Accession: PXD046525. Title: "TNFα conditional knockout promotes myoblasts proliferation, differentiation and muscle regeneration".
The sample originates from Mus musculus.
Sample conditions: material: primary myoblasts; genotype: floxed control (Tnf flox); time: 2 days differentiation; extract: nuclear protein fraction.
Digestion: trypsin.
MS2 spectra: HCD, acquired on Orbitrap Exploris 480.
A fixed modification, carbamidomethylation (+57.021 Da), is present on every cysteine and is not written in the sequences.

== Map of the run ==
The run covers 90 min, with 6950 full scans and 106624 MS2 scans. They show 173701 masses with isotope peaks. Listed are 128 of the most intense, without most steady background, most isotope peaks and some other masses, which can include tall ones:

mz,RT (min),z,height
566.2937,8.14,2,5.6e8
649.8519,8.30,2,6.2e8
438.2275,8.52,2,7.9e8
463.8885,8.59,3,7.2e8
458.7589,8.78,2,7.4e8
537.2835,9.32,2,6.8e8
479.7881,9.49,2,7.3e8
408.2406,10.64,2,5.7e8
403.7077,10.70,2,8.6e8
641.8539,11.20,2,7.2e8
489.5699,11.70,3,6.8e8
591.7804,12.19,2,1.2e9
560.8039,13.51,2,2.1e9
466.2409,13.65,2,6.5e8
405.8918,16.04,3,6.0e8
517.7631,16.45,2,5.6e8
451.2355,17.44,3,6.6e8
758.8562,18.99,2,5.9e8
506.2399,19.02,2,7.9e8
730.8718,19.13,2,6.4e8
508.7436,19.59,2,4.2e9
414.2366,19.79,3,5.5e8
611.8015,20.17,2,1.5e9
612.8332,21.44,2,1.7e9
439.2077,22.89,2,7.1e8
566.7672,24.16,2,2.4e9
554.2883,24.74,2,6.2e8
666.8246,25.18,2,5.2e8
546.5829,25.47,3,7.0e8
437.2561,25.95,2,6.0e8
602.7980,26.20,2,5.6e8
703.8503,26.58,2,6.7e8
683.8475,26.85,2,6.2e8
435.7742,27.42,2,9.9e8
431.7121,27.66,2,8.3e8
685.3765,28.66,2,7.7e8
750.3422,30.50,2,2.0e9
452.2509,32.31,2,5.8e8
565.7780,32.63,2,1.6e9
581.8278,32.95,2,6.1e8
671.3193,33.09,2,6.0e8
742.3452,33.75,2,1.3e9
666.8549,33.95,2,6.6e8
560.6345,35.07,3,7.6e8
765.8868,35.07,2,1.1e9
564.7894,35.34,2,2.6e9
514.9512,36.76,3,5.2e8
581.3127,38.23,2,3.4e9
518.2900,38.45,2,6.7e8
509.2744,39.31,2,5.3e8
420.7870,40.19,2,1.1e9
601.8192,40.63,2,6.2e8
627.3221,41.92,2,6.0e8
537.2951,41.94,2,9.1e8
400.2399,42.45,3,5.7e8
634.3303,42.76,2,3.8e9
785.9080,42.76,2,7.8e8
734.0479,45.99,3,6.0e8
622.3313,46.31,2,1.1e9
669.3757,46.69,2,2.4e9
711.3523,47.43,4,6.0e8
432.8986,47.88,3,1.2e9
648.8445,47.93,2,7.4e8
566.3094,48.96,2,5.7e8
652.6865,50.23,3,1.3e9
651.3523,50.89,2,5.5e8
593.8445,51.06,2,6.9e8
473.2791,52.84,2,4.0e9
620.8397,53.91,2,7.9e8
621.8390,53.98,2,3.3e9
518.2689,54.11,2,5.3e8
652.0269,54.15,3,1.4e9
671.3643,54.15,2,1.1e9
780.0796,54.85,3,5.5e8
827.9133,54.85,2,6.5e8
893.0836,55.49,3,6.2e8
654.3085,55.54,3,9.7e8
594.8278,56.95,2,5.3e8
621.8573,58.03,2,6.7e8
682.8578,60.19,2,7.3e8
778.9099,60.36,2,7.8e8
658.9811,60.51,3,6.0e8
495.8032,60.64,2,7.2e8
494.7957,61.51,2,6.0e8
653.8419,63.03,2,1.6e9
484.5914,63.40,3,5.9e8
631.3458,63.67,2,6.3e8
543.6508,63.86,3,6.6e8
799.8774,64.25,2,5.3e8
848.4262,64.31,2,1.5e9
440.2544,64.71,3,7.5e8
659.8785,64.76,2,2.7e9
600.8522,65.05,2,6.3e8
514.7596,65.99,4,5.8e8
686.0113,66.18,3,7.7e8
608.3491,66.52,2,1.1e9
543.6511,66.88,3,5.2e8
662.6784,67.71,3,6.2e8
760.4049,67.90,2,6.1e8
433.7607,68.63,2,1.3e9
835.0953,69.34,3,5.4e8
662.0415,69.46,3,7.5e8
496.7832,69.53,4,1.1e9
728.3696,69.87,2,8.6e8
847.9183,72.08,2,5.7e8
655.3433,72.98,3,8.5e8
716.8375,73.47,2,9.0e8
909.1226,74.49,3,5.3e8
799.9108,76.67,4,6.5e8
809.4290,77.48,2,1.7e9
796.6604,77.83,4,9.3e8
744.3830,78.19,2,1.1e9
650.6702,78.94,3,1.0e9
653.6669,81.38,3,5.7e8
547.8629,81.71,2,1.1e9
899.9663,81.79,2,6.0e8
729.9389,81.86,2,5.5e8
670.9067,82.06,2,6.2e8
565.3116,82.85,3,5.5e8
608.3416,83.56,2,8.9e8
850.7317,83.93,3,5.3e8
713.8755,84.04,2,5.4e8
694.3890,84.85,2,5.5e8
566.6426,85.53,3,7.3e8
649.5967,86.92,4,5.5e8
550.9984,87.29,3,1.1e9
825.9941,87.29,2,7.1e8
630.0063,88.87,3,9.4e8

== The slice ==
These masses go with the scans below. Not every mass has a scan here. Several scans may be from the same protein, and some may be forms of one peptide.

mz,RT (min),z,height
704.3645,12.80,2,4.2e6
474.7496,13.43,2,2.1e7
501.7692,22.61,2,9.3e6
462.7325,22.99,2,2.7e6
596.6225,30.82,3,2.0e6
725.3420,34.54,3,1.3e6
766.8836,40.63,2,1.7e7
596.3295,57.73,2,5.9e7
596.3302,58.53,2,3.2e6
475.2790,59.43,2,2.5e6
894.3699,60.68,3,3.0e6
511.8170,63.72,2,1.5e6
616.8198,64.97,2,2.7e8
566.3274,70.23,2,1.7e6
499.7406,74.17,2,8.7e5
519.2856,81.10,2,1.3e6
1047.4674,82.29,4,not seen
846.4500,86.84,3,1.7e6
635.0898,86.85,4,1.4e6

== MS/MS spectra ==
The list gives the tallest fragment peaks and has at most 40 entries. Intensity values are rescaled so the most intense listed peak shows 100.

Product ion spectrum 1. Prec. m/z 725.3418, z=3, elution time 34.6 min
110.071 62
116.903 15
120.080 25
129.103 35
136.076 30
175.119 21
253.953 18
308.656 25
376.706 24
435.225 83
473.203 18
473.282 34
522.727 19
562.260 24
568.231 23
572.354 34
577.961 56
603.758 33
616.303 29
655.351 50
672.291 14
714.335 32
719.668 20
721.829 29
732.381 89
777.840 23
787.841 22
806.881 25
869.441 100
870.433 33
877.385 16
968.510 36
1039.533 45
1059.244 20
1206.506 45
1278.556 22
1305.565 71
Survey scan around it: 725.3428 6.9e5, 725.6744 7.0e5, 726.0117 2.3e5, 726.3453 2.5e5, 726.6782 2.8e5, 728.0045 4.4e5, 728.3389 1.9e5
Explained peaks: 175.119 (y1) | 473.282 (y5) | 572.354 (y6) | 732.381 (y7) | 869.441 (y8) | 435.225 (y8++) | 968.510 (y9) | 1039.533 (y10) | 806.881 (y15++) | 562.260 (b4) | 568.231 (b9++) | 1206.506 (b10) | 603.758 (b10++) | 1305.565 (b11) | 721.829 (b12++) | 719.668 (parent-NH3+++) | 110.071 (H immonium) | 120.080 (F immonium)
Sequences that fit:
1) FREEPGCCVAVHCVAGLGR - very likely
Source protein: Protein tyrosine phosphatase type IVA 2 (Ptp4a2, O70274)

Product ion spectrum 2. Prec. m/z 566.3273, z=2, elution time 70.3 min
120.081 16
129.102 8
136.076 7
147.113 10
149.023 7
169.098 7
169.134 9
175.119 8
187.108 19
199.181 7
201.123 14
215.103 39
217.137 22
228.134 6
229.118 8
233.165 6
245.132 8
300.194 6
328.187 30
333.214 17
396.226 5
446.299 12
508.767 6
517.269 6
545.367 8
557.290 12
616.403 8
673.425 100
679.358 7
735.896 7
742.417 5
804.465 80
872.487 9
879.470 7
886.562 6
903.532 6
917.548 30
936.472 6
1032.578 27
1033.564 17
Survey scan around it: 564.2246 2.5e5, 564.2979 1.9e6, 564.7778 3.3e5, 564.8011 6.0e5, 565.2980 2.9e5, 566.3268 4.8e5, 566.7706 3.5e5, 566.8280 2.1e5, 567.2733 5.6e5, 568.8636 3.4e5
Explained peaks: 147.113 (y1) | 333.214 (y3) | 446.299 (y4) | 545.367 (y5) | 616.403 (y6) | 673.425 (y7) | 804.465 (y8) | 917.548 (y9) | 1032.578 (y10) | 215.103 (b2) | 328.187 (b3) | 129.102 (y1-H2O) | 187.108 (a2) | 300.194 (a3) | 201.123 (internal IS) | 217.137 (internal IM-CO) | 228.134 (internal GAV) | 229.118 (internal DI) | 245.132 (internal IM)
Sequences that fit:
1) VDIMGAVISVK - near certain
Source protein: CST complex subunit STN1 (Stn1, Q8K2X3)

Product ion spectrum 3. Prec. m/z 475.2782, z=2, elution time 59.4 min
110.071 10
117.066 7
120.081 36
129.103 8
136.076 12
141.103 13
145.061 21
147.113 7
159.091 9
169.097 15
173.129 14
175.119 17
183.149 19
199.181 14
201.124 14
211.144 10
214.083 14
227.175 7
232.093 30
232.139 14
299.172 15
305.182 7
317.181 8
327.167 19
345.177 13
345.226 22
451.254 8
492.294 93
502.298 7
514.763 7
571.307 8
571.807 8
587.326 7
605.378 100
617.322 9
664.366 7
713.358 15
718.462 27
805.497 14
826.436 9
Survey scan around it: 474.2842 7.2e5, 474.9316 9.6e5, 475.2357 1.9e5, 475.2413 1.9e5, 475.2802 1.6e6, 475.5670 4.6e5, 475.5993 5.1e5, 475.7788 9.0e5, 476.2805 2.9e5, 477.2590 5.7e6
Explained peaks: 175.119 (y1) | 232.139 (y2) | 345.226 (y3) | 492.294 (y4) | 605.378 (y5) | 718.462 (y6) | 805.497 (y7) | 145.061 (b2) | 232.093 (b3) | 345.177 (b4) | 214.083 (b3-H2O) | 327.167 (b4-H2O) | 117.066 (a2) | 317.181 (a4) | 173.129 (internal SL-CO) | 199.181 (internal LL-CO) | 201.124 (internal SL) | 227.175 (internal LL) | 120.081 (F immonium)
Sequences that fit:
1) SGSLLFIGR - near certain
Source protein: Serpin H1 (Serpinh1, P19324)

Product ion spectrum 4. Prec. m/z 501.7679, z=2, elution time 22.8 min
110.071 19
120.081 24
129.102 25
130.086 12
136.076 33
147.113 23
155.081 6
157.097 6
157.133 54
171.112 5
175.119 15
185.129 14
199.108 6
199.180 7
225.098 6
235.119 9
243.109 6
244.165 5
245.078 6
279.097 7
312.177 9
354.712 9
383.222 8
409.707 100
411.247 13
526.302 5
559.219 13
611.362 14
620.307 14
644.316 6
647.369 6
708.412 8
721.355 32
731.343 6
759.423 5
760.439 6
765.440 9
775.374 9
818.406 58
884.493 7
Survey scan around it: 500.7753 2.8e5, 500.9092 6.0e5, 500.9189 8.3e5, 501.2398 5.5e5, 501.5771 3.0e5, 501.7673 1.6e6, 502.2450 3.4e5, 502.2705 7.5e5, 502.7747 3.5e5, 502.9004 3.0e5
Explained peaks: 147.113 (y1) | 620.307 (y5) | 721.355 (y6) | 818.406 (y7) | 409.707 (y7++) | 185.129 (b2) | 129.102 (y1-H2O) | 130.086 (y1-NH3) | 157.133 (a2) | 171.112 (internal PT-CO) | 199.108 (internal PT) | 559.219 (internal PTECA)
Sequences that fit:
1) AIPTECAIK - near certain
Source protein: Serine/threonine-protein kinase RIO3 (Riok3, Q9DBU3)
Another precursor seems to contribute: QEYDEAGPSIVHR (3+), giving 175.119 (y1) | 312.177 (y2) | 411.247 (y3) | 611.362 (y5) | 708.412 (y6) | 765.440 (y7)

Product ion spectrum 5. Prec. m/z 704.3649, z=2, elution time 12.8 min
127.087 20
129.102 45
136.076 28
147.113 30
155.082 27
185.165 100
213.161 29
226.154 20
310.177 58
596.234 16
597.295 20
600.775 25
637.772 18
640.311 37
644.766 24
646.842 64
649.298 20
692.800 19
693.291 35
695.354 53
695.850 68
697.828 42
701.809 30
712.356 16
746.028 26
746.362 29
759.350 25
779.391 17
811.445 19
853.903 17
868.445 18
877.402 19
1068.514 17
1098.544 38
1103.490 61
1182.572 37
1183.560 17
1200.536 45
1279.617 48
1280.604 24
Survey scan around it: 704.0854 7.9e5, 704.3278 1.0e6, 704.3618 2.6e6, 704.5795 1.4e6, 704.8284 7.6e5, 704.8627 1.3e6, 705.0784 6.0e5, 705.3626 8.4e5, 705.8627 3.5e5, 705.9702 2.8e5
Explained peaks: 147.113 (y1) | 310.177 (y2) | 597.295 (y5) | 868.445 (y8) | 1068.514 (y10) | 1182.572 (y11) | 1279.617 (y12) | 640.311 (y12++) | 226.154 (b2) | 712.356 (b7) | 811.445 (b8) | 1098.544 (b11) | 129.102 (y1-H2O) | 695.354 (parent-H2O++) | 695.850 (parent-NH3++) | 136.076 (Y immonium)
Sequences that fit:
1) KPNAETAVASEYK - very likely
Source protein: Wings apart-like protein homolog (Wapl, Q65Z40)

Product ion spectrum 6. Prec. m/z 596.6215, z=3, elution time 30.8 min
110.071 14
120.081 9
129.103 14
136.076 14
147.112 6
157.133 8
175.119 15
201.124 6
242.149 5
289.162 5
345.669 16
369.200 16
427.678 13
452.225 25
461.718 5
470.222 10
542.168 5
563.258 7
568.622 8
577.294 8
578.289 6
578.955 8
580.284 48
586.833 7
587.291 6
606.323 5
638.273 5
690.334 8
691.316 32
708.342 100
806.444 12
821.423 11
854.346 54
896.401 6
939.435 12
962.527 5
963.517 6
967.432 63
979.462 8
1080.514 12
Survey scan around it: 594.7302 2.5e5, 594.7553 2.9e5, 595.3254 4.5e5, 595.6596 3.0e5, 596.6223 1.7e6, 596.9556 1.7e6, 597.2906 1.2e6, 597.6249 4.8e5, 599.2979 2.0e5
Explained peaks: 175.119 (y1) | 289.162 (y2) | 452.225 (y3) | 580.284 (y4) | 708.342 (y5) | 821.423 (y6) | 854.346 (b7) | 427.678 (b7++) | 967.432 (b8) | 1080.514 (b9) | 563.258 (y4-NH3) | 691.316 (y5-NH3) | 157.133 (a2) | 939.435 (a8) | 242.149 (internal LQ) | 542.168 (internal HCED) | 110.071 (H immonium) | 136.076 (Y immonium)
Sequences that fit:
1) ALQHCEDLIQQYNR - near certain
Source protein: Wings apart-like protein homolog (Wapl, Q65Z40)

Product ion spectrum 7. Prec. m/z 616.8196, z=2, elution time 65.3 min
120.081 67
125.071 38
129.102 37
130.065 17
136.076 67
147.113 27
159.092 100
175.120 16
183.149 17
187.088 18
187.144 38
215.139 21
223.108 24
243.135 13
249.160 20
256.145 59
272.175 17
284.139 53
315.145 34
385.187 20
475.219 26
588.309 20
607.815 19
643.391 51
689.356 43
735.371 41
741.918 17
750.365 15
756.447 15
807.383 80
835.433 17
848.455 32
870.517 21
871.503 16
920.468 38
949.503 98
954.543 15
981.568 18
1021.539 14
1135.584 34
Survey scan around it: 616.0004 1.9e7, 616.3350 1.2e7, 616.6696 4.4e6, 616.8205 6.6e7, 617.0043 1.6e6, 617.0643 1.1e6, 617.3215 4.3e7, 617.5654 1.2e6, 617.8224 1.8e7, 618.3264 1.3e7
Explained peaks: 147.113 (y1) | 735.371 (y6) | 848.455 (y7) | 949.503 (y8) | 1135.584 (y9) | 284.139 (b2) | 385.187 (b3) | 129.102 (y1-H2O) | 256.145 (a2) | 607.815 (parent-H2O++) | 475.219 (internal TIME) | 159.092 (W immonium)
Sequences that fit:
1) PWTIMESLQK - near certain
Source protein: Cytoplasmic dynein 1 light intermediate chain 2 (Dync1li2, Q6PDL0)

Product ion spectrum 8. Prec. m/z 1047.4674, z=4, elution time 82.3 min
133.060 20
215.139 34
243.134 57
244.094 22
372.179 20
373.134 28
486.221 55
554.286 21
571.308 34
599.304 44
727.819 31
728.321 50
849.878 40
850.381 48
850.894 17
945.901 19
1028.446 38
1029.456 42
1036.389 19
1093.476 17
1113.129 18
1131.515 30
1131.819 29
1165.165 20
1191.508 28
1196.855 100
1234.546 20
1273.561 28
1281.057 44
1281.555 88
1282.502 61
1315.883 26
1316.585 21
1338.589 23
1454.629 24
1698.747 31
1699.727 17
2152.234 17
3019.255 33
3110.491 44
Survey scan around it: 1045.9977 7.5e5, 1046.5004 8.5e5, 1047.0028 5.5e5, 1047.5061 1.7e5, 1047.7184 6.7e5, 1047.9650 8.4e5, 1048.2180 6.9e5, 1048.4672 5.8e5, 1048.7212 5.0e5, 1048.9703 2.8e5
Explained peaks: 1036.389 (y7) | 1454.629 (y11) | 727.819 (y11++) | 1698.747 (y13) | 849.878 (y13++) | 1093.476 (y17++) | 1281.057 (y20++) | 1196.855 (y29+++) | 1234.546 (y30+++) | 243.134 (b2) | 372.179 (b3) | 486.221 (b4) | 599.304 (b5) | 215.139 (a2) | 571.308 (a5) | 373.134 (internal EEN) | 728.321 (y11++ isotope) | 850.381 (y13++ isotope) | 1281.555 (y20++ isotope)
Sequences that fit:
1) IEENLPVGCGFCHIPYDELNMPFPAHLTYCYNCR - very likely
Source protein: C2 domain-containing protein 5 (C2cd5, Q7TPS5)

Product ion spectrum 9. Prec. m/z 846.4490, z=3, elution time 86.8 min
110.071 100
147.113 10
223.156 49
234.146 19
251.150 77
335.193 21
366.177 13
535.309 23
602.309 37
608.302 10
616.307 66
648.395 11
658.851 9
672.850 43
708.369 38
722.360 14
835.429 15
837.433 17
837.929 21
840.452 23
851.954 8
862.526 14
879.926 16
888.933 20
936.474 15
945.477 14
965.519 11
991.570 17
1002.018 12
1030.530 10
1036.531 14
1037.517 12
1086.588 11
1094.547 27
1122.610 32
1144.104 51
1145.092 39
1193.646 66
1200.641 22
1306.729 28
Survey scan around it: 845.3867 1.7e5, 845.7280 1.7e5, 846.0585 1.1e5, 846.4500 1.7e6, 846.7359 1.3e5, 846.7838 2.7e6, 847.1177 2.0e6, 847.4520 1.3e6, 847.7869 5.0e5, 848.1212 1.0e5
Explained peaks: 147.113 (y1) | 234.146 (y2) | 335.193 (y3) | 535.309 (y5) | 648.395 (y6) | 862.526 (y8) | 991.570 (y9) | 1122.610 (y10) | 1193.646 (y11) | 1306.729 (y12) | 851.954 (y16++) | 965.519 (y18++) | 1086.588 (y20++) | 1144.104 (y21++) | 1200.641 (y22++) | 251.150 (b2) | 366.177 (b3) | 608.302 (b5) | 835.429 (b7) | 936.474 (b8) | 1094.547 (b10) | 616.307 (b11++) | 672.850 (b12++) | 708.369 (b13++) | 888.933 (b16++) | 945.477 (b17++) | 1002.018 (b18++) | 879.926 (b16-H2O++) | 1036.531 (b19-H2O++) | 223.156 (a2) | 840.452 (parent-H2O+++) | 110.071 (H immonium)
Sequences that fit:
1) HLDLENITTGHLAMETLLSLTSK - near certain
Source protein: Wings apart-like protein homolog (Wapl, Q65Z40)

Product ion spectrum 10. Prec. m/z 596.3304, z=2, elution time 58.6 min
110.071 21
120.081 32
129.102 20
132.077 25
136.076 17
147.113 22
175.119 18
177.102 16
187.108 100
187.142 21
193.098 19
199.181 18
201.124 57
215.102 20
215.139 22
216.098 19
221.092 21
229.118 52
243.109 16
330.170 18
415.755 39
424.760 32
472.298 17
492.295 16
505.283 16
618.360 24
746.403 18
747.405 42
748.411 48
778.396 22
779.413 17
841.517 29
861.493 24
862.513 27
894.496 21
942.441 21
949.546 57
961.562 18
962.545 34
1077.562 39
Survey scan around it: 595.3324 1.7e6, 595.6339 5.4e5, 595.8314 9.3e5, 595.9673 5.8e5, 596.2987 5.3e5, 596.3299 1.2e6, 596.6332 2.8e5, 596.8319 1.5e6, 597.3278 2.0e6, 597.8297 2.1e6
Explained peaks: 175.119 (y1) | 492.295 (y4) | 862.513 (y8) | 949.546 (y9) | 243.109 (b2) | 120.081 (F immonium)
Sequences that fit:
1) NQSGSLLFIGR - likely
Source protein: Serpin H1 (Serpinh1, P19324), if the peptide is right

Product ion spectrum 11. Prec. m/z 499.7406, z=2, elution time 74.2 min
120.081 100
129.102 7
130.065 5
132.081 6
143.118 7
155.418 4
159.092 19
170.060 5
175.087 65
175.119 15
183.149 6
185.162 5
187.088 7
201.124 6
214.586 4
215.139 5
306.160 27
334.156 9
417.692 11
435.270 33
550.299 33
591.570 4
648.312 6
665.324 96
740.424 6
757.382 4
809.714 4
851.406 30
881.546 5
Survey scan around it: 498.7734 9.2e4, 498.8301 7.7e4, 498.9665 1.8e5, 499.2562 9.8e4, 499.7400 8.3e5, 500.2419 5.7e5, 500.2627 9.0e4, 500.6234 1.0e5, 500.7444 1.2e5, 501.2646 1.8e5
Explained peaks: 175.119 (y1) | 435.270 (y3) | 550.299 (y4) | 665.324 (y5) | 851.406 (y6) | 334.156 (b2) | 417.692 (y6-NH3++) | 306.160 (a2) | 120.081 (F immonium) | 159.092 (W immonium)
Sequences that fit:
1) FWDN(deam)FLR - near certain
Source protein: NADH dehydrogenase [ubiquinone] 1 beta subcomplex subunit 6 (Ndufb6, Q3UIU2)

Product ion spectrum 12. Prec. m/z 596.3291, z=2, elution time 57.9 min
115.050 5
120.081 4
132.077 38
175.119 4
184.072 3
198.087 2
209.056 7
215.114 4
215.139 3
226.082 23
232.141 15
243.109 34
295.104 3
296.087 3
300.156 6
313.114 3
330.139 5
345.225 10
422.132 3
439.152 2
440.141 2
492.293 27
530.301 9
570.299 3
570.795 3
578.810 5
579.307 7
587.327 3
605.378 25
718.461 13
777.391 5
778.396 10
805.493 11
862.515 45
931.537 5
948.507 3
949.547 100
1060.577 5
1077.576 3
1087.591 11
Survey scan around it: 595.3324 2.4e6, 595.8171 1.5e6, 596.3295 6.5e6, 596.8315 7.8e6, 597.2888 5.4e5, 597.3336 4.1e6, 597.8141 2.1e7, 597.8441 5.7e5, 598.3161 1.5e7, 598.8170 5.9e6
Against scan 3, the neutral mass is about 242.10 Da heavier. The peaks in common include that scan's y1, y2, y3, y4, y5, y6 and y7.
Explained peaks: 175.119 (y1) | 232.141 (y2) | 345.225 (y3) | 492.293 (y4) | 605.378 (y5) | 718.461 (y6) | 805.493 (y7) | 862.515 (y8) | 949.547 (y9) | 243.109 (b2) | 330.139 (b3) | 931.537 (y9-H2O) | 1060.577 (y10-NH3) | 530.301 (y10-H2O++) | 226.082 (b2-NH3) | 313.114 (b3-NH3) | 215.114 (a2) | 587.327 (parent-H2O++) | 120.081 (F immonium)
Sequences that fit:
1) NQSGSLLFIGR - near certain
Source protein: Serpin H1 (Serpinh1, P19324)

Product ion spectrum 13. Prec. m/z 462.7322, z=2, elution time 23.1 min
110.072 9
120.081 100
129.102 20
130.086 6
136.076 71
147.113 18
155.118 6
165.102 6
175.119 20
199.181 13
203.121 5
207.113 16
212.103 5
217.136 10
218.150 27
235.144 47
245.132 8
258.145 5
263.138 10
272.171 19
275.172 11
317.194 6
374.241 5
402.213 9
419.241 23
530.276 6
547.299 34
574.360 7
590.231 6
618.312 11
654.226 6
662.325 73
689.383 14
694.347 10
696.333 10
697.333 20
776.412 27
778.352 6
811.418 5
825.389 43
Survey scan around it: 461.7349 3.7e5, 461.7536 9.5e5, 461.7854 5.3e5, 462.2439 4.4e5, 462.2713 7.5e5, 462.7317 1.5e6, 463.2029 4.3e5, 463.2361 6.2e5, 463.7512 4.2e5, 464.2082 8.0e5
Explained peaks: 175.119 (y1) | 419.241 (y3) | 547.299 (y4) | 662.325 (y5) | 825.389 (y6) | 263.138 (b2) | 402.213 (y3-NH3) | 530.276 (y4-NH3) | 245.132 (b2-H2O) | 235.144 (a2) | 120.081 (F immonium) | 136.076 (Y immonium)
Sequences that fit:
1) VYDQPFR - near certain
Source protein: CST complex subunit STN1 (Stn1, Q8K2X3)

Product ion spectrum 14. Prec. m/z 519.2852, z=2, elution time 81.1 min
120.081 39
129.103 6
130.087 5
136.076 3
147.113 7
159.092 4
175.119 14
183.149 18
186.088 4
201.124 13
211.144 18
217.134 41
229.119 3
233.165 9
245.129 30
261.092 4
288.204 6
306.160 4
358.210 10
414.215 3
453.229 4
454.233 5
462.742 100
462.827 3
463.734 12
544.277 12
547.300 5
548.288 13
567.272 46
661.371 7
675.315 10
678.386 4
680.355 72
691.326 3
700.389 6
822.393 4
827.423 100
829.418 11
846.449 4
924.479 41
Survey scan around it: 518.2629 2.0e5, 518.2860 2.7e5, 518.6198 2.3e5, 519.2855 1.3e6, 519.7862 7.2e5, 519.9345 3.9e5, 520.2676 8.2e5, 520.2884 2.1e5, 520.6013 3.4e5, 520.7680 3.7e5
Explained peaks: 175.119 (y1) | 306.160 (y2) | 453.229 (y3) | 567.272 (y4) | 680.355 (y5) | 827.423 (y6) | 414.215 (y6++) | 924.479 (y7) | 462.742 (y7++) | 211.144 (b2) | 358.210 (b3) | 454.233 (y7-NH3++) | 183.149 (a2) | 217.134 (internal PF-CO) | 245.129 (internal PF) | 120.081 (F immonium)
Sequences that fit:
1) LPFINFMR - near certain
Source protein: Arylsulfatase K (Arsk, Q9D2L1)

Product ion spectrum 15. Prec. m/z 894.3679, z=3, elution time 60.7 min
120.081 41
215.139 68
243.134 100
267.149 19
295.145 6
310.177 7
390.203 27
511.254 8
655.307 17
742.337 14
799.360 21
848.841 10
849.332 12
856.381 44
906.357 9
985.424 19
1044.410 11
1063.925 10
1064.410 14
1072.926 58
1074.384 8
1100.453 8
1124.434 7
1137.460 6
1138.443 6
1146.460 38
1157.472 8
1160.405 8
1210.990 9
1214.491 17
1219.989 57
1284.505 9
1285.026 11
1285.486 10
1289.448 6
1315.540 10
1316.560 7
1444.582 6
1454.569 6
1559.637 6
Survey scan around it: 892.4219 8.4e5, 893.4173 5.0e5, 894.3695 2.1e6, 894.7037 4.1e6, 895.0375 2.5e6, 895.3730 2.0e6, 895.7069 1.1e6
Explained peaks: 310.177 (y2) | 511.254 (y4) | 655.307 (y6) | 742.337 (y7) | 799.360 (y8) | 856.381 (y9) | 1100.453 (y11) | 1157.472 (y12) | 1214.491 (y13) | 1315.540 (y14) | 1444.582 (y15) | 906.357 (y18++) | 1044.410 (y20++) | 1072.926 (y21++) | 1146.460 (y22++) | 1219.989 (y23++) | 1284.505 (y24++) | 243.134 (b2) | 390.203 (b3) | 985.424 (b8) | 848.841 (b15++) | 1063.925 (y21-H2O++) | 1064.410 (y21-NH3++) | 1137.460 (y22-H2O++) | 1210.990 (y23-H2O++) | 215.139 (a2) | 267.149 (internal FF-CO) | 295.145 (internal FF) | 120.081 (F immonium)
Sequences that fit:
1) LEFFGFEDHDETGGDEGGSGSSNYK - near certain
Source protein: Wings apart-like protein homolog (Wapl, Q65Z40)

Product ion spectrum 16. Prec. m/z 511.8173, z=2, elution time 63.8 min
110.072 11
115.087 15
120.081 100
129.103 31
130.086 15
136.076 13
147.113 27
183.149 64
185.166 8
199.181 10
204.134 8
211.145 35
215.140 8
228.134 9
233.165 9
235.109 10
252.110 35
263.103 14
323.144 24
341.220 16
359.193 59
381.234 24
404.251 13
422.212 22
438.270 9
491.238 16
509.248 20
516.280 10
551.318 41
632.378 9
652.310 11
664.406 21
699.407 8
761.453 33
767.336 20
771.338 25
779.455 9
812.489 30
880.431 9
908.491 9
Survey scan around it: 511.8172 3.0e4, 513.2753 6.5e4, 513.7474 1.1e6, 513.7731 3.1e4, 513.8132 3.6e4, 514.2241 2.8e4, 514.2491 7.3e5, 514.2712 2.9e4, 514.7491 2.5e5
Explained peaks: 147.113 (y1) | 359.193 (y3) | 699.407 (y6) | 812.489 (y7) | 211.145 (b2) | 438.270 (b4) | 129.103 (y1-H2O) | 130.086 (y1-NH3) | 183.149 (a2) | 341.220 (internal IIN)
Sequences that fit:
1) PIINLIPDK - near certain
Source protein: Arylsulfatase K (Arsk, Q9D2L1)

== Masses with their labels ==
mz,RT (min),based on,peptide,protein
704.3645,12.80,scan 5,KPNAETAVASEYK,Wapl
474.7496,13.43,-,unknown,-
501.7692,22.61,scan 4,AIPTECAIK,Riok3
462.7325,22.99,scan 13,VYDQPFR,Stn1
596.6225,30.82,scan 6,ALQHCEDLIQQYNR,Wapl
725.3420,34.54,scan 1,FREEPGCCVAVHCVAGLGR,Ptp4a2
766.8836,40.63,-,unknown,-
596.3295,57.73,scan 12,NQSGSLLFIGR,Serpinh1
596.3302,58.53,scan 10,NQSGSLLFIGR (uncertain),"Serpinh1, if the peptide is right"
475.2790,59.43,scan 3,SGSLLFIGR,Serpinh1
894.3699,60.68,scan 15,LEFFGFEDHDETGGDEGGSGSSNYK,Wapl
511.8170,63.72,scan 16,PIINLIPDK,Arsk
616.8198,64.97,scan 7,PWTIMESLQK,Dync1li2
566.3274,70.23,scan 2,VDIMGAVISVK,Stn1
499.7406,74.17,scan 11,FWDN(deam)FLR,Ndufb6
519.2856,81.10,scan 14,LPFINFMR,Arsk
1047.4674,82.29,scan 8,IEENLPVGCGFCHIPYDELNMPFPAHLTYCYNCR,C2cd5
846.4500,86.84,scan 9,HLDLENITTGHLAMETLLSLTSK,Wapl
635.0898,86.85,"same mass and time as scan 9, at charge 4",HLDLENITTGHLAMETLLSLTSK,Wapl

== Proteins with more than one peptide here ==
- Scans 2 and 13: 2 peptides of CST complex subunit STN1 (Stn1, Q8K2X3). These scans cover residues 64-74 and 187-193 of its 378 residues.
- Scans 3 and 12: 2 peptides of Serpin H1 (Serpinh1, P19324). These scans cover residues 394-404 of its 417 residues. Scan 10 may belong here too.
- Scans 5, 6, 9 and 15: 4 peptides of Wings apart-like protein homolog (Wapl, Q65Z40). These scans cover residues 193-205, 434-458, 792-814 and 897-910 of its 1200 residues.
- Scans 14 and 16: 2 peptides of Arylsulfatase K (Arsk, Q9D2L1). These scans cover residues 57-64 and 159-167 of its 553 residues.